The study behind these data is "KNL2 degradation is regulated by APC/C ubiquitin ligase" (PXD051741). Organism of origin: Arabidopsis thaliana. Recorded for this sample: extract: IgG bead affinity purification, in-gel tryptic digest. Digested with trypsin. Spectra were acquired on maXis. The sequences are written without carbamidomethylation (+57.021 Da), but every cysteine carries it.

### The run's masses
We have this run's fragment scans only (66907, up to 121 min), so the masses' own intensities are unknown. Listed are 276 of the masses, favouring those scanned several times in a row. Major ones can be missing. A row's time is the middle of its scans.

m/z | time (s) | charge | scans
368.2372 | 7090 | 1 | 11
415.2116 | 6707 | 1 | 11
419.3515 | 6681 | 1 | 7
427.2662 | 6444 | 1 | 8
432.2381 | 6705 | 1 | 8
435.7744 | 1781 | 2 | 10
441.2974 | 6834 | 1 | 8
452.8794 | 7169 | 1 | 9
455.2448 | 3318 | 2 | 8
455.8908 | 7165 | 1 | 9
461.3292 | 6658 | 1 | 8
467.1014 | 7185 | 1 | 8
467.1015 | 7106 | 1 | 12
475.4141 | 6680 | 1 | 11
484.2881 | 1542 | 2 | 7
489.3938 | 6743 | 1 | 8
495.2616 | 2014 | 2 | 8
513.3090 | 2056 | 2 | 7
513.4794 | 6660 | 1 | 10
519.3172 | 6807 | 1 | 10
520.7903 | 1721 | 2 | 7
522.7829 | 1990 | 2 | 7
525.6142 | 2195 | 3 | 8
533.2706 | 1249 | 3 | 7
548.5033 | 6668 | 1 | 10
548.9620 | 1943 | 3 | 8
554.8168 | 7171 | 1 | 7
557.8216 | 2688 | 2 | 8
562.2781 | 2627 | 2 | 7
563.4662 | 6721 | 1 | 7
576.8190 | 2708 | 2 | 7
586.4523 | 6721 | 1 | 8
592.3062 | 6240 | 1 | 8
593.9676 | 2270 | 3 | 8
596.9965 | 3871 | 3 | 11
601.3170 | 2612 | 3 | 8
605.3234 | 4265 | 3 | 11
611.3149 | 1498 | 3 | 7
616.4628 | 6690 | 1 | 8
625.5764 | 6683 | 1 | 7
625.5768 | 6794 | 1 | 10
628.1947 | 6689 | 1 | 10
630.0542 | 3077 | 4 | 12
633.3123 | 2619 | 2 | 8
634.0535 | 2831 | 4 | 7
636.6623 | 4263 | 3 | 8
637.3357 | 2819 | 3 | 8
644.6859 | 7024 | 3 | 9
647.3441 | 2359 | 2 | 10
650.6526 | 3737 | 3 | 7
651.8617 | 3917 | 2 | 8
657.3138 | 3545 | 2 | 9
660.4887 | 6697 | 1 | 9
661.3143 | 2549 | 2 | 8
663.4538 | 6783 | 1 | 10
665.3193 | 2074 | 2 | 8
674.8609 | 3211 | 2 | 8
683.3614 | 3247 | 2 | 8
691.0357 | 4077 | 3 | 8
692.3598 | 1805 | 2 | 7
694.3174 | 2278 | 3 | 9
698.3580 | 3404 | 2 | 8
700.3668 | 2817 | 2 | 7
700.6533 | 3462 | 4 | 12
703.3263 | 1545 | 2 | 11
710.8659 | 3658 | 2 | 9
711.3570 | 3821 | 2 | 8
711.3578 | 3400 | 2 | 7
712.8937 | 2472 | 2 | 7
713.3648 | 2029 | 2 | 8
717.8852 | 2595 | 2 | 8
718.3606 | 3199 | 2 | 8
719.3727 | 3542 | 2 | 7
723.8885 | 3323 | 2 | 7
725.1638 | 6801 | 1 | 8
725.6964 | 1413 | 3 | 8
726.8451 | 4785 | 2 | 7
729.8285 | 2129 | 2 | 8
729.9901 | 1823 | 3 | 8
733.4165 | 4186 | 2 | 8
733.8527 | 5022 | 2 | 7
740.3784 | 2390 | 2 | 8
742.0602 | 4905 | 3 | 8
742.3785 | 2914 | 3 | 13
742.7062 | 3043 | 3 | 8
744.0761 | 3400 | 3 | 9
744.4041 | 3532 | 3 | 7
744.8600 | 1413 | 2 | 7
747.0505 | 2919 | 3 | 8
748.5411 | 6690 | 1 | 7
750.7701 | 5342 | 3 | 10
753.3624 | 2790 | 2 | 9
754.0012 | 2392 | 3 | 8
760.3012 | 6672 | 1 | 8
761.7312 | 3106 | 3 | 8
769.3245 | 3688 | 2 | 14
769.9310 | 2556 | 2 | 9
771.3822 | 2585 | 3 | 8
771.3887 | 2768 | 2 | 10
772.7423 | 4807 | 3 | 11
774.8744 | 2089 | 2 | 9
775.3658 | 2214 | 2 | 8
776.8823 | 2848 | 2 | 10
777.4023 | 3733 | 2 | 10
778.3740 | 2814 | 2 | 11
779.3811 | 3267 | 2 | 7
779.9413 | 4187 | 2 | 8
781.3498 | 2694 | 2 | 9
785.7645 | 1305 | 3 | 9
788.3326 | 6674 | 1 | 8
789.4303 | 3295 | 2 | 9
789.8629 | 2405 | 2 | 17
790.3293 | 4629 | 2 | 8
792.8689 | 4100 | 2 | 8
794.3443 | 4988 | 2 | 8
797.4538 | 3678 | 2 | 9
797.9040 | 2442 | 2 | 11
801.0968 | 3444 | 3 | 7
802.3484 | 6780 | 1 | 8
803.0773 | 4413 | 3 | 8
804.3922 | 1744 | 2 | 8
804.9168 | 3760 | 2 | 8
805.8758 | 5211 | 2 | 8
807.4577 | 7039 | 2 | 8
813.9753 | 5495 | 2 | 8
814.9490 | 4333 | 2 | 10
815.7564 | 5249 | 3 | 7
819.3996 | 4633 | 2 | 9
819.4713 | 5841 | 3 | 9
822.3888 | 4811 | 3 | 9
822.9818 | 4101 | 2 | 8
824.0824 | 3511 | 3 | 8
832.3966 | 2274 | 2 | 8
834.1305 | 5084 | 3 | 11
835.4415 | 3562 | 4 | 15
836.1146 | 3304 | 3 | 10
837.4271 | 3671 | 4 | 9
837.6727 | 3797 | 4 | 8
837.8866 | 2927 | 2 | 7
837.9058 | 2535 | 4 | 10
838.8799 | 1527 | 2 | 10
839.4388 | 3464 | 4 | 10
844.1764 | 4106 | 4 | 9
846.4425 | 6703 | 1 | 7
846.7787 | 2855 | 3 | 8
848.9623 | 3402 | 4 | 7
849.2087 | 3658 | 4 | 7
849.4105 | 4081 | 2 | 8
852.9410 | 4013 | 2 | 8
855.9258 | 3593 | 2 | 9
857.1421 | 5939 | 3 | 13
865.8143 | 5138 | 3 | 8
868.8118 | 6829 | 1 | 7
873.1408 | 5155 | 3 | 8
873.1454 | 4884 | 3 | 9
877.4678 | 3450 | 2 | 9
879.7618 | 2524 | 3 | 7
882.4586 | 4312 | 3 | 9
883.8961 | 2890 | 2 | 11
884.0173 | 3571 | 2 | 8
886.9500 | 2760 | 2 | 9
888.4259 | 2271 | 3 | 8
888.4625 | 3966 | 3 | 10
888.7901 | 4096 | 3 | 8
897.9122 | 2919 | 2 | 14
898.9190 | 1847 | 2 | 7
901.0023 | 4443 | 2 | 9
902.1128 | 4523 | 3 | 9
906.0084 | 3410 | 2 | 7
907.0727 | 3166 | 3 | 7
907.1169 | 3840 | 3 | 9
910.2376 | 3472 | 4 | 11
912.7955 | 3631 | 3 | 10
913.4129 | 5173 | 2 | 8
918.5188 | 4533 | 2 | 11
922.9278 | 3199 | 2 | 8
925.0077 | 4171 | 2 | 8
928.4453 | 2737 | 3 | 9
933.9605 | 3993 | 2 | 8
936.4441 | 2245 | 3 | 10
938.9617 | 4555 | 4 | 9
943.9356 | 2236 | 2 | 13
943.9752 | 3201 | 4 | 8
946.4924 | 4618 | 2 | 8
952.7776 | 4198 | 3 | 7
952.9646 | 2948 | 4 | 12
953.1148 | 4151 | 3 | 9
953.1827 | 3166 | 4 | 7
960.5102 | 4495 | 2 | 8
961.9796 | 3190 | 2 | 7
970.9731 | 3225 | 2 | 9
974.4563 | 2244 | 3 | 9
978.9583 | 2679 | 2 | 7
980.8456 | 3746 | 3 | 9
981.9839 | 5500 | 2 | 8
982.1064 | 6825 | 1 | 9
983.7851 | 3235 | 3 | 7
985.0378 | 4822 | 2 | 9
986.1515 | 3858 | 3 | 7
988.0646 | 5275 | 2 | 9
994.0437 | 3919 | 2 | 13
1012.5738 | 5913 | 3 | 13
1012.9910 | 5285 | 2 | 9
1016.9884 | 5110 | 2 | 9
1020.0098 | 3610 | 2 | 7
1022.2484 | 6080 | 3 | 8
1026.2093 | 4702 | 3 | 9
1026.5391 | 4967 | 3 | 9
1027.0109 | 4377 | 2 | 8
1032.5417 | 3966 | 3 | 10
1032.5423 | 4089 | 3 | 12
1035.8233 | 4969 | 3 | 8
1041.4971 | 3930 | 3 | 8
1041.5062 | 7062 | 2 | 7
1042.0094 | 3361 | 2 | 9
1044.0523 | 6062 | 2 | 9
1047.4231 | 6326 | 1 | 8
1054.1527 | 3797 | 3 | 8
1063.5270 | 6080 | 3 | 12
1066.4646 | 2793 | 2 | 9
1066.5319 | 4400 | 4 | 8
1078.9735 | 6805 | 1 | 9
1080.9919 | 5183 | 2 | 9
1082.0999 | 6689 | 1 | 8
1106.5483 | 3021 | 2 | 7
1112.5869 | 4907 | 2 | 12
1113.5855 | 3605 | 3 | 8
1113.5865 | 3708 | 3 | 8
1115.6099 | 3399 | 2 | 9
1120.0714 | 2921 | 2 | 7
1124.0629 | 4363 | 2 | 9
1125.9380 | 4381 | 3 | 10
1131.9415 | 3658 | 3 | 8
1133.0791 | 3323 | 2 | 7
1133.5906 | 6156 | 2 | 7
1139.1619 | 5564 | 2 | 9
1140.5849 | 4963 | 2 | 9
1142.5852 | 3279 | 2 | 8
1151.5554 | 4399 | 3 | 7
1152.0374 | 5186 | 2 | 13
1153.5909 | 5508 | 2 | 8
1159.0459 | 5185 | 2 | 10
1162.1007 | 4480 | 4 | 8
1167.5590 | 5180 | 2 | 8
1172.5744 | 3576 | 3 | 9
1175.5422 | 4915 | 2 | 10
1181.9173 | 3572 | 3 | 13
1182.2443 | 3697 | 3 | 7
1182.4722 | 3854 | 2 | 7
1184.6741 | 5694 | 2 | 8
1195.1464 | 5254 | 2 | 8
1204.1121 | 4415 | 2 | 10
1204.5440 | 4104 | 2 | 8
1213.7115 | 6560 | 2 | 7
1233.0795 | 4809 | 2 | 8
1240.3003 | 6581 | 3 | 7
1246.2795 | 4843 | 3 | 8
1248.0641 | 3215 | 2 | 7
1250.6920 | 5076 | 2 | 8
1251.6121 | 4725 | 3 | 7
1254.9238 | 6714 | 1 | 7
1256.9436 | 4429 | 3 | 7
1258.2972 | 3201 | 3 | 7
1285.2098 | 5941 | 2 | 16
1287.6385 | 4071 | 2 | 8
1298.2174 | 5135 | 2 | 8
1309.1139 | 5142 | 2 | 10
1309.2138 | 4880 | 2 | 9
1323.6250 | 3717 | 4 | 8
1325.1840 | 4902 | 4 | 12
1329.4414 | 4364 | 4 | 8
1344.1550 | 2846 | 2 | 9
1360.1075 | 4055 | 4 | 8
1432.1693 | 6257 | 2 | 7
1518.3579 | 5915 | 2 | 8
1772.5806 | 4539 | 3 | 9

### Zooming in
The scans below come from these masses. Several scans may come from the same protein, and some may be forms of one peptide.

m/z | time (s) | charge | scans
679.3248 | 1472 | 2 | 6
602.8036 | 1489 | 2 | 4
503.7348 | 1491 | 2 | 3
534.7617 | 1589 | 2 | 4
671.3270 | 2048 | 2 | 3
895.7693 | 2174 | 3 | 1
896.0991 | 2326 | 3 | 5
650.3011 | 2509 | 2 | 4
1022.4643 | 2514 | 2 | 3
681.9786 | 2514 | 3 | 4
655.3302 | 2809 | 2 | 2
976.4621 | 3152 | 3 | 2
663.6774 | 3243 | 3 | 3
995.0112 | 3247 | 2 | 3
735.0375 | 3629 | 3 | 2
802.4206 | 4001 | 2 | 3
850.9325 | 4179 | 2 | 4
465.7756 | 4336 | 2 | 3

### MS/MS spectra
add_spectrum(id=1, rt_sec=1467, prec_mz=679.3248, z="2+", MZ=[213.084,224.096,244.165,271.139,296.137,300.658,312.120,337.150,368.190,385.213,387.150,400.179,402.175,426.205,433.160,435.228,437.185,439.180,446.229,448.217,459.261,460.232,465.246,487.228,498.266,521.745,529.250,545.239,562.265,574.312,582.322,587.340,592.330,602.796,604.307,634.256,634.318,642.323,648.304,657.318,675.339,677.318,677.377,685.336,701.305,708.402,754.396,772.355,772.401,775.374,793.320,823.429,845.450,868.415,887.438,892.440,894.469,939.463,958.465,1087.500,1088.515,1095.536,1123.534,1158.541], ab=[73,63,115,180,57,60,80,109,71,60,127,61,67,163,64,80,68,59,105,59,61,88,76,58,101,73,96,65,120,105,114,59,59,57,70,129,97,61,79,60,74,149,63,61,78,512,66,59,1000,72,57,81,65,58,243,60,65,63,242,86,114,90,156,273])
Putative peptide: AQAEADPLGNM[Oxidation]PK - near certain, 99%
Protein: Tetratricopeptide SHNi-TPR domain-containing protein (AXX17_At4g42380, A0A178UT22)
Fragment assignments: y2 at 244.165 | b3 at 271.139 | int. AEAD at 387.150 | b4 at 400.179 | y4-H2O at 487.228 | y5-CH4SO at 498.266 | y5-NH3 at 545.239 | y5 at 562.265 | y6 at 675.339 | y7-CH4SO at 708.402 | y7 at 772.401 | y8-CH4SO at 823.429 | y8 at 887.438 | y9-CH4SO at 894.469 | y9 at 958.465 | y10 at 1087.500 | y11 at 1158.541

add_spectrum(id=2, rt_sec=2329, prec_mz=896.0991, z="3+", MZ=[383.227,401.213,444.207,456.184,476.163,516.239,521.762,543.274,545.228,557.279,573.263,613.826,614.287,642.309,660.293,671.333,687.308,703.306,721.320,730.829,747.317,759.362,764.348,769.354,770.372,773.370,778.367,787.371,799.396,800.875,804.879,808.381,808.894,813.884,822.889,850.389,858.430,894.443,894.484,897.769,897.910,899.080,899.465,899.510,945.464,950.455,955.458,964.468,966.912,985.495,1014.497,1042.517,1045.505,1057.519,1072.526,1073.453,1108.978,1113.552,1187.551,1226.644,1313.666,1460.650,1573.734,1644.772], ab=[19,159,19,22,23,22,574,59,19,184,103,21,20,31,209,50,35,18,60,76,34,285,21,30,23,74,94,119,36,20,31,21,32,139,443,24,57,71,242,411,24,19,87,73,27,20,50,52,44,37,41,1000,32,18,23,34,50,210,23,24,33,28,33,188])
Putative peptide: KEGEVQQVSSN[Deamidated]GESLAPSVVSGDPER - near certain, 98%
Protein: Tetratricopeptide SHNi-TPR domain-containing protein (AXX17_At4g42380, A0A178UT22)
Fragment assignments: int. PSVV at 383.227 | y3 at 401.213 | b4 at 444.207 | y4 at 516.239 | y10²⁺ at 521.762 | b5 at 543.274 | y11²⁺ at 557.279 | y5 at 573.263 | y12²⁺ at 613.826 | y6 at 660.293 | b6 at 671.333 | b13²⁺ at 687.308 | b14²⁺ at 730.829 | y7 at 759.362 | b15-H2O²⁺ at 778.367 | b15²⁺ at 787.371 | b7 at 799.396 | b16-H2O²⁺ at 813.884 | b16²⁺ at 822.889 | y8 at 858.430 | y9 at 945.464 | b19-H2O²⁺ at 955.458 | b19²⁺ at 964.468 | b9 at 985.495 | y10 at 1042.517 | b21²⁺ at 1057.519 | b10 at 1072.526 | y11 at 1113.552 | b11 at 1187.551 | y12 at 1226.644 | y13 at 1313.666 | b14 at 1460.650 | b15 at 1573.734 | b16 at 1644.772

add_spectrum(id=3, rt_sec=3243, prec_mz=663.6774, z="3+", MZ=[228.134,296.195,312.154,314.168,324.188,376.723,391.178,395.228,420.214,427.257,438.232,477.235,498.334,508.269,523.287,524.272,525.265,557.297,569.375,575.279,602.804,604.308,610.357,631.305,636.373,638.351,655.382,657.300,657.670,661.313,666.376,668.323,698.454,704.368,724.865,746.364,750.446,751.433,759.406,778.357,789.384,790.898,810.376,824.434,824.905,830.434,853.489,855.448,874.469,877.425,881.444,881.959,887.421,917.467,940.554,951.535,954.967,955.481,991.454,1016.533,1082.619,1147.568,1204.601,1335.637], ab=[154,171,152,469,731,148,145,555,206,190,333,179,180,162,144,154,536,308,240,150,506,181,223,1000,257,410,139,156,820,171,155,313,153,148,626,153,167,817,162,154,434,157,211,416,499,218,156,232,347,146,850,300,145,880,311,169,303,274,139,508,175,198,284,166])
Putative peptide: QVLAELMGMVSAKPNASDK - near certain, 99%
Protein: Tetratricopeptide SHNi-TPR domain-containing protein (AXX17_At4g42380, A0A178UT22)
Fragment assignments: b2 at 228.134 | b3-NH3 at 324.188 | b4-NH3 at 395.228 | y4 at 420.214 | int. LAEL at 427.257 | b5-H2O at 523.287 | b5-NH3 at 524.272 | y12²⁺ at 602.804 | y6 at 631.305 | b6-H2O at 636.373 | parent-H2O³⁺ at 657.670 | y13²⁺ at 668.323 | y14²⁺ at 724.865 | y7 at 759.406 | y15²⁺ at 789.384 | b8-H2O at 824.434 | y16²⁺ at 824.905 | y8 at 830.434 | b17-H2O²⁺ at 855.448 | y17²⁺ at 881.444 | y9 at 917.467 | b9-H2O at 955.481 | y10 at 1016.533 | y11 at 1147.568 | y12 at 1204.601 | y13 at 1335.637

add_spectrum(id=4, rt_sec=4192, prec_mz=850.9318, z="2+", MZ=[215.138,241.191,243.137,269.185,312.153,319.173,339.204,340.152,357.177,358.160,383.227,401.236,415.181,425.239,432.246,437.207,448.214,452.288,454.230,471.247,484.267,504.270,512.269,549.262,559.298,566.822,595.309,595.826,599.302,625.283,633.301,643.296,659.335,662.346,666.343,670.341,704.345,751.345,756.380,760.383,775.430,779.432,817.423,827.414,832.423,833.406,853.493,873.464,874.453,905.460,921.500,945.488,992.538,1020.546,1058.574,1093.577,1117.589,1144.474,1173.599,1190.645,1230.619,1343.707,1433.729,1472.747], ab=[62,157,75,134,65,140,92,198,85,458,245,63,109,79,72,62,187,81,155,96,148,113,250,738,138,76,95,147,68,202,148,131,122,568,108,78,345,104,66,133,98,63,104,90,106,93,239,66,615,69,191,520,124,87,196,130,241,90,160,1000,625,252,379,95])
Putative peptide: EVEIGDLAGLAEDLEK - near certain, 99%
Protein: Tetratricopeptide SHNi-TPR domain-containing protein (AXX17_At4g42380, A0A178UT22)
Fragment assignments: b3-H2O at 340.152 | int. GDLA at 357.177 | b3 at 358.160 | int. EIGD at 415.181 | b4 at 471.247 | y4 at 504.270 | b6-H2O at 625.283 | y5 at 633.301 | b6 at 643.296 | y6 at 704.345 | b7 at 756.380 | y7 at 817.423 | b8 at 827.414 | y8 at 874.453 | y9 at 945.488 | y10 at 1058.574 | y11 at 1173.599 | y12 at 1230.619 | y13 at 1343.707 | y14 at 1472.747

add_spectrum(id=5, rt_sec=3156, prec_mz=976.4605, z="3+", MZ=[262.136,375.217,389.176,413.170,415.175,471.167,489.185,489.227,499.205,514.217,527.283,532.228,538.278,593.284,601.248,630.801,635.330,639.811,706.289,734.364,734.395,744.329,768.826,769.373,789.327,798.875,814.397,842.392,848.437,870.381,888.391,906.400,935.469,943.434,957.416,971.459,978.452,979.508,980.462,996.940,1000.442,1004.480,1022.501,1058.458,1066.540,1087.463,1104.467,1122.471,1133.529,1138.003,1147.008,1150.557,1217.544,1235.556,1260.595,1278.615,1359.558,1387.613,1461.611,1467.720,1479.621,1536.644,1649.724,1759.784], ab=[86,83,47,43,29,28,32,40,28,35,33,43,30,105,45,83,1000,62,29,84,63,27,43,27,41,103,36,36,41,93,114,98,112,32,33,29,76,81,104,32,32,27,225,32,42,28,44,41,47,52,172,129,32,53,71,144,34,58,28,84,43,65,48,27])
Putative peptide: GASGSATSSTVSEIDEGIQQSSNVPYIDK - near certain, 99%
Protein: Tetratricopeptide SHNi-TPR domain-containing protein (AXX17_At4g42380, A0A178UT22)
Fragment assignments: y2 at 262.136 | y3 at 375.217 | b6-H2O at 413.170 | int. IDEG at 415.175 | int. PYID at 489.227 | b7-H2O at 514.217 | b7 at 532.228 | y4 at 538.278 | b8-H2O at 601.248 | y11-H2O²⁺ at 630.801 | y5 at 635.330 | y11²⁺ at 639.811 | b9 at 706.289 | y6 at 734.395 | b10-H2O at 789.327 | y7 at 848.437 | b11-H2O at 888.391 | b11 at 906.400 | y8 at 935.469 | y9-H2O at 1004.480 | y9 at 1022.501 | b13-H2O at 1104.467 | b13 at 1122.471 | y10-NH3 at 1133.529 | y10 at 1150.557 | b14-H2O at 1217.544 | b14 at 1235.556 | y11-H2O at 1260.595 | y11 at 1278.615 | b16-H2O at 1461.611 | b16 at 1479.621 | b17 at 1536.644 | b18 at 1649.724 | b19-H2O at 1759.784

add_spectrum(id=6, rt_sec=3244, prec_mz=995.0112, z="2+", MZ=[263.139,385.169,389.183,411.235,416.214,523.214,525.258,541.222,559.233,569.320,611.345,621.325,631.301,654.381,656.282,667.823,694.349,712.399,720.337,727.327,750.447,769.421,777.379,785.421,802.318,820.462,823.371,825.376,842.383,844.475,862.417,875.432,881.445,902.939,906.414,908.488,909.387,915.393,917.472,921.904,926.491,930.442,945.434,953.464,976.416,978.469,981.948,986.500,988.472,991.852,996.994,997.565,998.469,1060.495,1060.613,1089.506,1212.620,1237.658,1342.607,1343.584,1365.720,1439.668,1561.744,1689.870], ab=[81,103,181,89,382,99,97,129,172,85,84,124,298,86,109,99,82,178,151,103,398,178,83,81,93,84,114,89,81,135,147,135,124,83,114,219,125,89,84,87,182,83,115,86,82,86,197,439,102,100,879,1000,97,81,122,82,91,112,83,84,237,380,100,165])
The same neutral mass as scan 3, at another charge and at about the same time. The peaks in common include that scan's y6, y9 and y17²⁺.
Putative peptide: QVLAELMGMVSAKPNASDK - very likely, 90%
Protein: Tetratricopeptide SHNi-TPR domain-containing protein (AXX17_At4g42380, A0A178UT22)
Fragment assignments: y6 at 631.301 | b6 at 654.381 | b7 at 785.421 | y17²⁺ at 881.445 | y9 at 917.472 | parent-NH3²⁺ at 986.500 | b12-H2O at 1212.620

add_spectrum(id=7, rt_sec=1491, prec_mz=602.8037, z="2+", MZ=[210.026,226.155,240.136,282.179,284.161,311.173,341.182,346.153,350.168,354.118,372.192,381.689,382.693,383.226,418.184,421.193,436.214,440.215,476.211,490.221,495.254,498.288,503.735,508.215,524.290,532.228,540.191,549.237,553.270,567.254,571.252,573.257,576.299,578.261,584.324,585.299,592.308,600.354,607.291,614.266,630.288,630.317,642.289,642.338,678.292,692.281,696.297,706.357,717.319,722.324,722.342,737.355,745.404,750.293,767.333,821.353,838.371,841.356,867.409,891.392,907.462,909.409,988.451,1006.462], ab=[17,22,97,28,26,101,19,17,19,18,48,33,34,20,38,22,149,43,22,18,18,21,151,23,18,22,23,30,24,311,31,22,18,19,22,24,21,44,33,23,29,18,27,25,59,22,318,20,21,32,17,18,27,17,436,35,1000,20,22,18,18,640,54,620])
Putative peptide: VVPAAAEMSSSR - near certain, 99%
Protein: Tetratricopeptide SHNi-TPR domain-containing protein (AXX17_At4g42380, A0A178UT22)
Fragment assignments: int. PAA at 240.136 | int. PAAA at 311.173 | y4 at 436.214 | int. PAAAE at 440.215 | y10²⁺ at 503.735 | y11²⁺ at 553.270 | y5 at 567.254 | int. PAAAEM at 571.252 | y6-H2O at 678.292 | y6 at 696.297 | y7 at 767.333 | y8 at 838.371 | y9-H2O at 891.392 | y9 at 909.409 | y10-H2O at 988.451 | y10 at 1006.462

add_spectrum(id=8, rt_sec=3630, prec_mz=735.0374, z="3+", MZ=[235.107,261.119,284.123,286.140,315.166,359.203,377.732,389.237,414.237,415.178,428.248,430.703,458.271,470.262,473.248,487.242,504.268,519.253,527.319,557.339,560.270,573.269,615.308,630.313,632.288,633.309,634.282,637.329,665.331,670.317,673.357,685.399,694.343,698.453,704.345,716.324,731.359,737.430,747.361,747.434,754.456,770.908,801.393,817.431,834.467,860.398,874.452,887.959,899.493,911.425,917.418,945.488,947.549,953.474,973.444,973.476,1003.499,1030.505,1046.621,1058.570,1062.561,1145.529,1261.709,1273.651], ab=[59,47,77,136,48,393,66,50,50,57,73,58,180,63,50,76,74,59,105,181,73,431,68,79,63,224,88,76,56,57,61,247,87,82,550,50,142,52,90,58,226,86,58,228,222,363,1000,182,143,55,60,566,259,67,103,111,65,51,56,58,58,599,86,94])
Compared with scan 4, the neutral mass is about 502.24 Da heavier. Shared peaks include that scan's y4, y5, y6, y7, y8, y9 and y10. Moved by the same mass: scan 4's b3 to 860.398 (b8 here), b4 to 973.476 (b9 here), b6 to 1145.529 (b11 here).
Putative peptide: TASDKEVEIGDLAGLAEDLEK - near certain, 99%
Protein: Tetratricopeptide SHNi-TPR domain-containing protein (AXX17_At4g42380, A0A178UT22)
Fragment assignments: int. IGD at 286.140 | y3 at 389.237 | b8²⁺ at 430.703 | y9²⁺ at 473.248 | b9²⁺ at 487.242 | y4 at 504.268 | b11²⁺ at 573.269 | b6 at 632.288 | y5 at 633.309 | b13²⁺ at 665.331 | y6 at 704.345 | b7 at 731.359 | y7 at 817.431 | b8 at 860.398 | y8 at 874.452 | y9 at 945.488 | b9 at 973.476 | b10 at 1030.505 | y10 at 1058.570 | b11 at 1145.529

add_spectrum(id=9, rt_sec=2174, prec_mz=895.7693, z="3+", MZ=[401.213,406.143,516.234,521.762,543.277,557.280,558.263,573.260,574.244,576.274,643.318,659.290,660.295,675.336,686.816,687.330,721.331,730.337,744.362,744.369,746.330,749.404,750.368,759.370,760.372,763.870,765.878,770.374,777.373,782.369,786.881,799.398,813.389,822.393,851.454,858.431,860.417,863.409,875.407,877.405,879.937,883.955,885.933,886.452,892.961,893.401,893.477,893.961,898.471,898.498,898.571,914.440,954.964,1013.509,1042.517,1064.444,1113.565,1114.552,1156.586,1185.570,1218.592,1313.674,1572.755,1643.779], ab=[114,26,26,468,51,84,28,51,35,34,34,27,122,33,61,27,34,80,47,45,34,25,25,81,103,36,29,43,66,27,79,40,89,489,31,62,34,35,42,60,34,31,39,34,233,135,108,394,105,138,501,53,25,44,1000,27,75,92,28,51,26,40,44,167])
Relative to scan 2, the neutral mass is about 0.99 Da lighter. Shared peaks include scan 2's y6, y7, y8, y10, y10²⁺, y11, y11²⁺ and y13. Shifted by that mass, divided by the ion's charge: scan 2's b13²⁺ to 686.816, b14²⁺ to 730.337, b15 to 1572.755, b15²⁺ to 786.881, b16 to 1643.779.
Putative peptide: KEGEVQQVSSNGESLAPSVVSGDPER - near certain, 99%
Protein: Tetratricopeptide SHNi-TPR domain-containing protein (AXX17_At4g42380, A0A178UT22)
Fragment assignments: y3 at 401.213 | y4 at 516.234 | y10²⁺ at 521.762 | b5 at 543.277 | y11²⁺ at 557.280 | y5 at 573.260 | y6 at 660.295 | b13²⁺ at 686.816 | b14-H2O²⁺ at 721.331 | b14²⁺ at 730.337 | y15²⁺ at 750.368 | y7 at 759.370 | b7-NH3 at 782.369 | b15²⁺ at 786.881 | b7 at 799.398 | b16-H2O²⁺ at 813.389 | b16²⁺ at 822.393 | y8 at 858.431 | b8 at 898.471 | b18²⁺ at 914.440 | b19-H2O²⁺ at 954.964 | b20²⁺ at 1013.509 | y10 at 1042.517 | y11 at 1113.565 | y13 at 1313.674 | b15 at 1572.755 | b16 at 1643.779

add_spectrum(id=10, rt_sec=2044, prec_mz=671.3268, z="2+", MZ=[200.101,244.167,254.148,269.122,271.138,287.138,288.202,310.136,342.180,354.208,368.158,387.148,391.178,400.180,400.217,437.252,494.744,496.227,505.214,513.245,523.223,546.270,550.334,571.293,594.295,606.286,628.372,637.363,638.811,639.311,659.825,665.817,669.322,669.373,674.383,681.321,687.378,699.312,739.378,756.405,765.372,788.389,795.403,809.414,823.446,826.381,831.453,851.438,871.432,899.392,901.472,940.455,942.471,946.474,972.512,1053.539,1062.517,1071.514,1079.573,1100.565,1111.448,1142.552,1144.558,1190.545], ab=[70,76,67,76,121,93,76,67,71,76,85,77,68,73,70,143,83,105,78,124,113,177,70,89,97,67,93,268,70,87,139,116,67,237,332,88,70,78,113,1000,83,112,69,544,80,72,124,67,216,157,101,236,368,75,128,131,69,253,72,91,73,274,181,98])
Relative to scan 1, this peptide measures about 16.00 Da lighter. The peaks in common include scan 1's b3, b4 and y2. Shifted by that mass: that scan's y5 to 546.270, y7 to 756.405, y8 to 871.432, y9 to 942.471, y10 to 1071.514.
Putative peptide: AQAEADPLGNMPK - near certain, 99%
Protein: Tetratricopeptide SHNi-TPR domain-containing protein (AXX17_At4g42380, A0A178UT22)
Fragment assignments: b2 at 200.101 | y2 at 244.167 | b3 at 271.138 | int. AEAD at 387.148 | b4 at 400.180 | int. PLGNM at 513.245 | y5 at 546.270 | y7-NH3 at 739.378 | y7 at 756.405 | y8 at 871.432 | y9 at 942.471 | y10 at 1071.514 | y11 at 1142.552

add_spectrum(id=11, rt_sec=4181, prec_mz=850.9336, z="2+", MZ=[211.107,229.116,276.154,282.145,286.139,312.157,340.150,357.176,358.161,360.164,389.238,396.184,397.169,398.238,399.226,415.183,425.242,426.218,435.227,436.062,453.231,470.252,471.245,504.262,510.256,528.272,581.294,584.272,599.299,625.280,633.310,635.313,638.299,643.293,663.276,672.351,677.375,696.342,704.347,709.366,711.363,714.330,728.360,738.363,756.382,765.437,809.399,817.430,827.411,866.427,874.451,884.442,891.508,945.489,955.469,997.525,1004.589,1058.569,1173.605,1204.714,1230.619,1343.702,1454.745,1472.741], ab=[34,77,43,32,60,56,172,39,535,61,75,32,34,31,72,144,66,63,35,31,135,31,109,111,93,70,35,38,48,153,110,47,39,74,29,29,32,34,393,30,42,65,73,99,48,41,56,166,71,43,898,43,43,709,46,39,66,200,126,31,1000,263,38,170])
The same precursor as scan 4 and at about the same time. Shared peaks include scan 4's y7, y8, y9, y10, y11, y12, y13 and y14.
Putative peptide: EVEIGDLAGLAEDLEK - near certain, 99%
Protein: Tetratricopeptide SHNi-TPR domain-containing protein (AXX17_At4g42380, A0A178UT22)
Fragment assignments: b2-H2O at 211.107 | b2 at 229.116 | y2 at 276.154 | int. IGD at 286.139 | b3-H2O at 340.150 | int. GDLA at 357.176 | b3 at 358.161 | y3 at 389.238 | int. VEIG at 399.226 | int. EIGD at 415.183 | b4-H2O at 453.231 | b4 at 471.245 | y4 at 504.262 | b5-H2O at 510.256 | b5 at 528.272 | b6-H2O at 625.280 | y5 at 633.310 | b6 at 643.293 | y13²⁺ at 672.351 | y6 at 704.347 | y14-NH3²⁺ at 728.360 | b7-H2O at 738.363 | b7 at 756.382 | b8-H2O at 809.399 | y7 at 817.430 | b8 at 827.411 | b9-H2O at 866.427 | y8 at 874.451 | b9 at 884.442 | y9 at 945.489 | b10 at 997.525 | y10 at 1058.569 | y11 at 1173.605 | y12 at 1230.619 | y13 at 1343.702 | y14-H2O at 1454.745 | y14 at 1472.741

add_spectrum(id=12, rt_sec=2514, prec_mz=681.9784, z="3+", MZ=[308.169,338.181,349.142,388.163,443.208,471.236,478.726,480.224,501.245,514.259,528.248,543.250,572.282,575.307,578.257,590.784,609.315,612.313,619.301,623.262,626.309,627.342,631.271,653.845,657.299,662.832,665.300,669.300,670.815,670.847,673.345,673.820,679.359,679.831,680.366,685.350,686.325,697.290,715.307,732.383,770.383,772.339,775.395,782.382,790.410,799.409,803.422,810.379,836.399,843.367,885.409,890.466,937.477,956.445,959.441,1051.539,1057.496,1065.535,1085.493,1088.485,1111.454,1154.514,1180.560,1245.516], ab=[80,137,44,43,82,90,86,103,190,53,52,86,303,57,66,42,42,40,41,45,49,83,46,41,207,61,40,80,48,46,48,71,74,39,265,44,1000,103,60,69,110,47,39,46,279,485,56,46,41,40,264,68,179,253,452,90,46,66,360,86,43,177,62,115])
Putative peptide: VAHYGELDAECINAYYR - near certain, 99%
Protein: Tetratricopeptide SHNi-TPR domain-containing protein (AXX17_At4g42380, A0A178UT22)
Fragment assignments: b3 at 308.169 | y2 at 338.181 | int. CIN at 388.163 | b8²⁺ at 443.208 | b4 at 471.236 | b9²⁺ at 478.726 | y7²⁺ at 480.224 | y3 at 501.245 | b10²⁺ at 543.250 | y4 at 572.282 | b11²⁺ at 623.262 | b6 at 657.299 | y5-NH3 at 669.300 | y5 at 686.325 | b7 at 770.383 | b14²⁺ at 772.339 | y6-NH3 at 782.382 | y6 at 799.409 | b8 at 885.409 | b9 at 956.445 | y7 at 959.441 | a10 at 1057.496 | b10 at 1085.493 | y8 at 1088.485 | b11 at 1245.516

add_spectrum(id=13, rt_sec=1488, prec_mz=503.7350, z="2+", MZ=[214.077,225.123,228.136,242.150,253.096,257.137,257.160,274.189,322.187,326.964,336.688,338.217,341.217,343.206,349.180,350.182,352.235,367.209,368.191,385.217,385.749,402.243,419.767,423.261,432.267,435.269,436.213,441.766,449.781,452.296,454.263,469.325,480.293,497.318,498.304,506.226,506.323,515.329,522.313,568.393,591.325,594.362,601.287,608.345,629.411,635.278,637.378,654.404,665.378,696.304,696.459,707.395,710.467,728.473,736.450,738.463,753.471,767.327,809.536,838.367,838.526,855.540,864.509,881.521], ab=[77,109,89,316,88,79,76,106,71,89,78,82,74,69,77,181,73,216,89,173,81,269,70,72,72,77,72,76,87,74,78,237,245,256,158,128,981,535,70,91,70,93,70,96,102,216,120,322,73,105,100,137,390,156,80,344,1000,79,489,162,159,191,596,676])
Compared with scan 7, the neutral mass is about 198.14 Da lighter. The peaks in common include that scan's y4, y7 and y8.
Putative peptide: PAAAEMSSSR - likely, 80%
Protein: Tetratricopeptide SHNi-TPR domain-containing protein (AXX17_At4g42380, A0A178UT22), if the peptide is right
Fragment assignments: y3 at 349.180 | y4 at 436.213 | y7 at 767.327 | y8 at 838.367

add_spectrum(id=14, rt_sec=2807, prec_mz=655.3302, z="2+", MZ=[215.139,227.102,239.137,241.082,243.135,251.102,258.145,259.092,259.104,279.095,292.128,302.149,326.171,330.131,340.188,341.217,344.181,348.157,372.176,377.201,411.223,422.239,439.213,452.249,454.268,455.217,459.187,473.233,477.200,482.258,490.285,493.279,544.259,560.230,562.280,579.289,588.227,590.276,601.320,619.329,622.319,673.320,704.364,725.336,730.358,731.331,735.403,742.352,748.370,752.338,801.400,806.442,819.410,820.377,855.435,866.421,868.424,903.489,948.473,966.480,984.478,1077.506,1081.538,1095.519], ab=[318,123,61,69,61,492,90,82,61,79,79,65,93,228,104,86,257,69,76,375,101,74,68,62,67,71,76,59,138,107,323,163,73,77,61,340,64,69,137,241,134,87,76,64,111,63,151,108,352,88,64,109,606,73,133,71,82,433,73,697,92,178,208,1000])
Putative peptide: TLEFAEELTEK - near certain, 99%
Protein: Tetratricopeptide SHNi-TPR domain-containing protein (AXX17_At4g42380, A0A178UT22)
Fragment assignments: b2 at 215.139 | int. EE-H2O at 241.082 | int. LE at 243.135 | y2-H2O at 258.145 | int. EE at 259.092 | b3-H2O at 326.171 | int. AEE at 330.131 | b3 at 344.181 | int. EFA at 348.157 | int. EEL at 372.176 | y3 at 377.201 | b4-H2O at 473.233 | int. EFAE at 477.200 | y4 at 490.285 | b5 at 562.280 | y5-H2O at 601.320 | y5 at 619.329 | b6-H2O at 673.320 | y6-H2O at 730.358 | y6 at 748.370 | y7-H2O at 801.400 | y7 at 819.410 | b7 at 820.377 | y8-H2O at 948.473 | y8 at 966.480 | y9-H2O at 1077.506 | y9 at 1095.519

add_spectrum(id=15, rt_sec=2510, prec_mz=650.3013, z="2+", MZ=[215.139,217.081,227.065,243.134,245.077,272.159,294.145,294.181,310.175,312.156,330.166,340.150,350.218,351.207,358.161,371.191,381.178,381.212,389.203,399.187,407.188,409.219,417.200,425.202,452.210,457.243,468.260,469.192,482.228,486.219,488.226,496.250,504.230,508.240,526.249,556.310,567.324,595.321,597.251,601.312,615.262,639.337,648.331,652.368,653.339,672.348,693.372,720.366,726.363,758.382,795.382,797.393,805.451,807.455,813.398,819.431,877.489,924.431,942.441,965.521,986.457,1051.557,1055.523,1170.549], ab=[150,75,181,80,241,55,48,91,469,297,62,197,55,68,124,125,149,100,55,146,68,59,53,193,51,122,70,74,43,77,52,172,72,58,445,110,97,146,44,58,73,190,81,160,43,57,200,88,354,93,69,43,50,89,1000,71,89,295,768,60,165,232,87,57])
Putative peptide: EDIESSLTDYK - near certain, 99%
Protein: Tetratricopeptide SHNi-TPR domain-containing protein (AXX17_At4g42380, A0A178UT22)
Fragment assignments: int. LT at 215.139 | a2 at 217.081 | b2-H2O at 227.065 | int. IE at 243.134 | b2 at 245.077 | y2 at 310.175 | a3 at 330.166 | b3-H2O at 340.150 | b3 at 358.161 | int. SSLT at 389.203 | y3-H2O at 407.188 | int. IESS at 417.200 | y3 at 425.202 | b4-H2O at 469.192 | y4-H2O at 508.240 | y4 at 526.249 | y5 at 639.337 | y6 at 726.363 | y7-H2O at 795.382 | y7 at 813.398 | y8-H2O at 924.431 | y8 at 942.441 | y9 at 1055.523 | y10 at 1170.549

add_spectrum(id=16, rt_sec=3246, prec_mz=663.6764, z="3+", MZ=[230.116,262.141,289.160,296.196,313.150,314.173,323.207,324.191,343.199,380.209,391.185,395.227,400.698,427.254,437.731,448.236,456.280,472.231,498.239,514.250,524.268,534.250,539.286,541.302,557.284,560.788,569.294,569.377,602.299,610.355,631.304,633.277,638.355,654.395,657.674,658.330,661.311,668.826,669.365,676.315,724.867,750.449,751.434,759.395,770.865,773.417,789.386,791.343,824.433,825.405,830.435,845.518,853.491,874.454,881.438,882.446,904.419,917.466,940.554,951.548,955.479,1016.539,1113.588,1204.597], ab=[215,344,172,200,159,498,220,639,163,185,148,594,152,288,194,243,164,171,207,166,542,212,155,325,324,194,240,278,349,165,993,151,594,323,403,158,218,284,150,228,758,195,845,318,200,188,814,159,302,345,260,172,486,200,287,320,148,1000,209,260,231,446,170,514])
The same neutral mass as scan 6, at another charge and at about the same time. Shared peaks include scan 6's y6, y9 and y17²⁺.
Putative peptide: QVLAELMGMVSAKPNASDK - near certain, 99%
Protein: Tetratricopeptide SHNi-TPR domain-containing protein (AXX17_At4g42380, A0A178UT22)
Fragment assignments: y2 at 262.141 | int. LAE at 314.173 | b3-H2O at 323.207 | b3-NH3 at 324.191 | y7²⁺ at 380.209 | b4-NH3 at 395.227 | int. LAEL at 427.254 | b5-NH3 at 524.268 | y5 at 534.250 | b5 at 541.302 | y6 at 631.304 | parent-H2O³⁺ at 657.674 | y14²⁺ at 724.867 | y7 at 759.395 | y15²⁺ at 789.386 | b8-H2O at 824.433 | b8-NH3 at 825.405 | y8 at 830.435 | y17²⁺ at 881.438 | y9 at 917.466 | b9-H2O at 955.479 | y10 at 1016.539 | y12 at 1204.597

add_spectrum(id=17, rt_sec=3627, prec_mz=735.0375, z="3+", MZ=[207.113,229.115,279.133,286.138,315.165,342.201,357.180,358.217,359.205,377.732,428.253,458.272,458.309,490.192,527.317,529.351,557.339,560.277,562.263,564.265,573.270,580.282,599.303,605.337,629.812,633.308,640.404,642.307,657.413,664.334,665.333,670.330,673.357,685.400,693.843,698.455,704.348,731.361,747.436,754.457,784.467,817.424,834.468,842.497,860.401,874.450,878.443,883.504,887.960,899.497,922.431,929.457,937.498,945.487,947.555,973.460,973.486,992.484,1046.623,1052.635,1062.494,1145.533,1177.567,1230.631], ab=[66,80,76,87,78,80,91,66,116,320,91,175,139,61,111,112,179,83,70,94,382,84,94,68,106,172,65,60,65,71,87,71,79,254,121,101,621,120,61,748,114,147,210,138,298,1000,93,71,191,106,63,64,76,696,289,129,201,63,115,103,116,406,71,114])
The same precursor as scan 8 and at about the same time. Recurring here: scan 8's b11, b11²⁺, b13²⁺, y5, y6, y7, y8 and y9.
Putative peptide: TASDKEVEIGDLAGLAEDLEK - very likely, 90%
Protein: Tetratricopeptide SHNi-TPR domain-containing protein (AXX17_At4g42380, A0A178UT22)
Fragment assignments: int. IGD at 286.138 | int. VEI at 342.201 | b7-H2O²⁺ at 357.180 | b11-H2O²⁺ at 564.265 | b11²⁺ at 573.270 | b12²⁺ at 629.812 | y5 at 633.308 | b13²⁺ at 665.333 | b14²⁺ at 693.843 | y6 at 704.348 | b7 at 731.361 | y7 at 817.424 | b8 at 860.401 | y8 at 874.450 | y9 at 945.487 | b9 at 973.486 | b11 at 1145.533 | y12 at 1230.631

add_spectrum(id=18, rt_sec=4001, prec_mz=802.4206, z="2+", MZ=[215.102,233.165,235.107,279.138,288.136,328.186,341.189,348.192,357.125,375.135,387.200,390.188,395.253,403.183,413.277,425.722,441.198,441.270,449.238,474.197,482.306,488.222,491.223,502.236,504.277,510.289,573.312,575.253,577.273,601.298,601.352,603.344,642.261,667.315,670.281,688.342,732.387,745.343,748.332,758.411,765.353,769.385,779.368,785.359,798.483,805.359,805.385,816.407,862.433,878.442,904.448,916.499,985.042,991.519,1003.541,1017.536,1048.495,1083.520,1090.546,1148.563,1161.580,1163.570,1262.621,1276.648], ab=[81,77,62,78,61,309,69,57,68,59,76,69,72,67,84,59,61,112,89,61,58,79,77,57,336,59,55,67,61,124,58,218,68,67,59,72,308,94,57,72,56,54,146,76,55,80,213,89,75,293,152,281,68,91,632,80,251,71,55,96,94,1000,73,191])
Putative peptide: VDILCSLAEVSLER - near certain, 99%
Protein: Tetratricopeptide SHNi-TPR domain-containing protein (AXX17_At4g42380, A0A178UT22)
Fragment assignments: b2 at 215.102 | b3 at 328.186 | a4 at 413.277 | b4 at 441.270 | int. DILC at 502.236 | y4 at 504.277 | b5 at 601.298 | y5 at 603.344 | y6 at 732.387 | y8 at 916.499 | y9 at 1003.541 | y10 at 1163.570 | y11 at 1276.648

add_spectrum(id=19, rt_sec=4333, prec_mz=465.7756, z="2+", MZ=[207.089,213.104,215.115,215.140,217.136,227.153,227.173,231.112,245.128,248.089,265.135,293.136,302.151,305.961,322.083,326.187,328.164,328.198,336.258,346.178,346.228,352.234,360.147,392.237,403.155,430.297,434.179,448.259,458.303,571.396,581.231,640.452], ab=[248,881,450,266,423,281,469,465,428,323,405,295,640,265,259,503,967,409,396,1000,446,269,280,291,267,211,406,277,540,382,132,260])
Putative peptide: MLDIARVI - toss-up, 60%
Protein: Tetratricopeptide SHNi-TPR domain-containing protein (AXX17_At4g42380, A0A178UT22), if the peptide is right
Fragment assignments: a2 at 217.136 | b2 at 245.128 | y4 at 458.303 | y5 at 571.396

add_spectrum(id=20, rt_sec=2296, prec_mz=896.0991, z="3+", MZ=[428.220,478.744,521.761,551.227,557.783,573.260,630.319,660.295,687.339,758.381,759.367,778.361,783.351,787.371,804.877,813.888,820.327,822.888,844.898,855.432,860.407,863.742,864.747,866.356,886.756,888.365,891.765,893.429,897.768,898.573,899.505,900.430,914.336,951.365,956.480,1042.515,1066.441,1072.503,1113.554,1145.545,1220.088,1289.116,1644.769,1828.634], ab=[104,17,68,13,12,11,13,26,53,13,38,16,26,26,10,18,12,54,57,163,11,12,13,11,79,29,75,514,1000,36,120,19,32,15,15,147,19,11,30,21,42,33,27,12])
Putative peptide: KEGEVQQVSSN[Deamidated]GESLAPSVVSGDPER - long shot, 25%; else KEGEVQQ[Deamidated]VSSNGESLAPSVVSGDPER - long shot, 10%; else KEGEVQ[Deamidated]QVSSNGESLAPSVVSGDPER - long shot, 5%
Protein: Tetratricopeptide SHNi-TPR domain-containing protein (AXX17_At4g42380, A0A178UT22), if the peptide is right
Fragment assignments under the best match: y10²⁺ at 521.761 | y5 at 573.260 | y6 at 660.295 | y7 at 759.367 | b15-H2O²⁺ at 778.361 | b15²⁺ at 787.371 | b16-H2O²⁺ at 813.888 | b16²⁺ at 822.888 | y10 at 1042.515 | y21²⁺ at 1072.503 | y11 at 1113.554 | b16 at 1644.769

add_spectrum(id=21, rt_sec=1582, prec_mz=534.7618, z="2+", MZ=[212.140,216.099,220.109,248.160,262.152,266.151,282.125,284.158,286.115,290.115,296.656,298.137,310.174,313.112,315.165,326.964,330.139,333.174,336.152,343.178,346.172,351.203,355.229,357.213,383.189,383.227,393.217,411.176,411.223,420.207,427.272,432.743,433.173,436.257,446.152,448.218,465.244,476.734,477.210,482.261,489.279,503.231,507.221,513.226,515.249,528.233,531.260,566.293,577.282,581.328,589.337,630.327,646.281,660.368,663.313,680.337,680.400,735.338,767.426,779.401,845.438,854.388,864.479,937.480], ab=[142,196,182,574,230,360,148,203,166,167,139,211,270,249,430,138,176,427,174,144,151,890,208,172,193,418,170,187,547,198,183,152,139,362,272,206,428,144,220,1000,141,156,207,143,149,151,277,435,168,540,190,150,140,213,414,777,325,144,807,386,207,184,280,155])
Putative peptide: MGTVNTNFGK - near certain, 99%
Protein: Tetratricopeptide SHNi-TPR domain-containing protein (AXX17_At4g42380, A0A178UT22)
Fragment assignments: b3 at 290.115 | int. TVN at 315.165 | int. NTN at 330.139 | y3 at 351.203 | y4-NH3 at 448.218 | y4 at 465.244 | int. NTNF at 477.210 | b5 at 503.231 | y5 at 566.293 | y6-NH3 at 663.313 | y6 at 680.337 | y7 at 779.401 | y9 at 937.480
Probably co-isolated: TTPSVVAYTK (2+), giving y2 at 248.160 | y3 at 411.223 | y4 at 482.261 | y5 at 581.328 | y6 at 680.400 | y7 at 767.426 | y8 at 864.479

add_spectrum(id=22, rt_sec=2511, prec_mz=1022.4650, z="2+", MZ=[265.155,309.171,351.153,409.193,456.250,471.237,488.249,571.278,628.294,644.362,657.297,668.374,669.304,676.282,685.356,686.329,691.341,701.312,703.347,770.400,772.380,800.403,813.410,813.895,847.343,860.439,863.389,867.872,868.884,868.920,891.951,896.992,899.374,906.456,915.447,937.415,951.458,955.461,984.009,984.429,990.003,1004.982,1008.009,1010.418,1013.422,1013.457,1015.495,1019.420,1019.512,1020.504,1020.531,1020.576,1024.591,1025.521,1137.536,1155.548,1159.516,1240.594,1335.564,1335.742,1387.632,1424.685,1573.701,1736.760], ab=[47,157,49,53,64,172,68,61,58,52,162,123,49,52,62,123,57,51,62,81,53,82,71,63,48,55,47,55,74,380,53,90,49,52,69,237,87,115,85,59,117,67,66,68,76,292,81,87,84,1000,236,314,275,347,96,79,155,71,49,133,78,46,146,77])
Same neutral mass as scan 12, in a different charge state and at about the same time. Recurring here: that scan's b4, b6 and y5.
Putative peptide: VAHYGELDAECINAYYR - very likely, 90%
Protein: Tetratricopeptide SHNi-TPR domain-containing protein (AXX17_At4g42380, A0A178UT22)
Fragment assignments: b4 at 471.237 | b6 at 657.297 | y5-NH3 at 669.304 | y5 at 686.329 | y14²⁺ at 868.884 | y15²⁺ at 937.415 | parent-H2O²⁺ at 1013.457 | y9 at 1159.516 | y11 at 1387.632 | y13 at 1573.701 | y14 at 1736.760

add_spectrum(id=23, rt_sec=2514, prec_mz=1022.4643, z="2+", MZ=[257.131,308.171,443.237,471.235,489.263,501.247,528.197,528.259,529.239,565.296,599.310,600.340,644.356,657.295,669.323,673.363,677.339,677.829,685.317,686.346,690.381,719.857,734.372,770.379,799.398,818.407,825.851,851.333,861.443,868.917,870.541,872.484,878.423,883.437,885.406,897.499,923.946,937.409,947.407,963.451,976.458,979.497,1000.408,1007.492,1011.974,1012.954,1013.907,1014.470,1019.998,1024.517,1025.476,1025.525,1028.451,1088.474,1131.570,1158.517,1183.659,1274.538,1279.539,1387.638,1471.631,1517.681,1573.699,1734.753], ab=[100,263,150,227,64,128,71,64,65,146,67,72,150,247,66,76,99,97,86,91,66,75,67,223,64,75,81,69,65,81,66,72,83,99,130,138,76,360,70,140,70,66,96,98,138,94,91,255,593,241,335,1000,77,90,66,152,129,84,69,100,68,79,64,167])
The same neutral mass as scan 12, at another charge and at about the same time. Shared peaks include scan 12's b3, b4, b6, b7, b8, y3, y6 and y8.
Putative peptide: VAHYGELDAECINAYYR - near certain, 99%
Protein: Tetratricopeptide SHNi-TPR domain-containing protein (AXX17_At4g42380, A0A178UT22)
Fragment assignments: b3 at 308.171 | a4 at 443.237 | b4 at 471.235 | y3 at 501.247 | b5 at 528.259 | b6 at 657.295 | y11-H2O²⁺ at 685.317 | b7 at 770.379 | y6 at 799.398 | b8 at 885.406 | y15²⁺ at 937.409 | y8 at 1088.474 | y10 at 1274.538 | y11 at 1387.638 | y13 at 1573.699

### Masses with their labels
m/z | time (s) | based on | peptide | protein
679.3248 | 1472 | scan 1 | AQAEADPLGNM[Oxidation]PK | Tetratricopeptide SHNi-TPR domain-containing protein (A0A178UT22)
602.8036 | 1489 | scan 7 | VVPAAAEMSSSR | Tetratricopeptide SHNi-TPR domain-containing protein (A0A178UT22)
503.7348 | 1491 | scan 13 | PAAAEMSSSR (uncertain) | Tetratricopeptide SHNi-TPR domain-containing protein (A0A178UT22), if the peptide is right
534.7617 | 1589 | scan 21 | MGTVNTNFGK | Tetratricopeptide SHNi-TPR domain-containing protein (A0A178UT22)
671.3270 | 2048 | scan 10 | AQAEADPLGNMPK | Tetratricopeptide SHNi-TPR domain-containing protein (A0A178UT22)
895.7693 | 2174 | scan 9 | KEGEVQQVSSNGESLAPSVVSGDPER | Tetratricopeptide SHNi-TPR domain-containing protein (A0A178UT22)
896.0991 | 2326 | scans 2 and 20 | KEGEVQQVSSN[Deamidated]GESLAPSVVSGDPER | Tetratricopeptide SHNi-TPR domain-containing protein (A0A178UT22)
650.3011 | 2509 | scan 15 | EDIESSLTDYK | Tetratricopeptide SHNi-TPR domain-containing protein (A0A178UT22)
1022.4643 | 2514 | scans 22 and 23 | VAHYGELDAECINAYYR | Tetratricopeptide SHNi-TPR domain-containing protein (A0A178UT22)
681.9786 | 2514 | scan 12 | VAHYGELDAECINAYYR | Tetratricopeptide SHNi-TPR domain-containing protein (A0A178UT22)
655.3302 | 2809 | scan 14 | TLEFAEELTEK | Tetratricopeptide SHNi-TPR domain-containing protein (A0A178UT22)
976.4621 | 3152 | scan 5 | GASGSATSSTVSEIDEGIQQSSNVPYIDK | Tetratricopeptide SHNi-TPR domain-containing protein (A0A178UT22)
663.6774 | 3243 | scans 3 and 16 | QVLAELMGMVSAKPNASDK | Tetratricopeptide SHNi-TPR domain-containing protein (A0A178UT22)
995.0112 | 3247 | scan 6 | QVLAELMGMVSAKPNASDK | Tetratricopeptide SHNi-TPR domain-containing protein (A0A178UT22)
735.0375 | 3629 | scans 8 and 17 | TASDKEVEIGDLAGLAEDLEK | Tetratricopeptide SHNi-TPR domain-containing protein (A0A178UT22)
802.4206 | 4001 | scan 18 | VDILCSLAEVSLER | Tetratricopeptide SHNi-TPR domain-containing protein (A0A178UT22)
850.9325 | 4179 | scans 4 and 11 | EVEIGDLAGLAEDLEK | Tetratricopeptide SHNi-TPR domain-containing protein (A0A178UT22)
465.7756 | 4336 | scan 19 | MLDIARVI (uncertain) | Tetratricopeptide SHNi-TPR domain-containing protein (A0A178UT22), if the peptide is right

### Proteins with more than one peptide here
- Scans 1, 2, 3, 4, 5, 6, 7, 8, 9, 10, 11, 12, 14, 15, 16, 17, 18, 21, 22 and 23: 12 peptides of Tetratricopeptide SHNi-TPR domain-containing protein (AXX17_At4g42380, A0A178UT22). These scans cover residues 76-86, 111-127, 136-174, 240-264, 325-374 and 388-428 of its 492 residues. Scans 13, 19 and 20 may belong here too.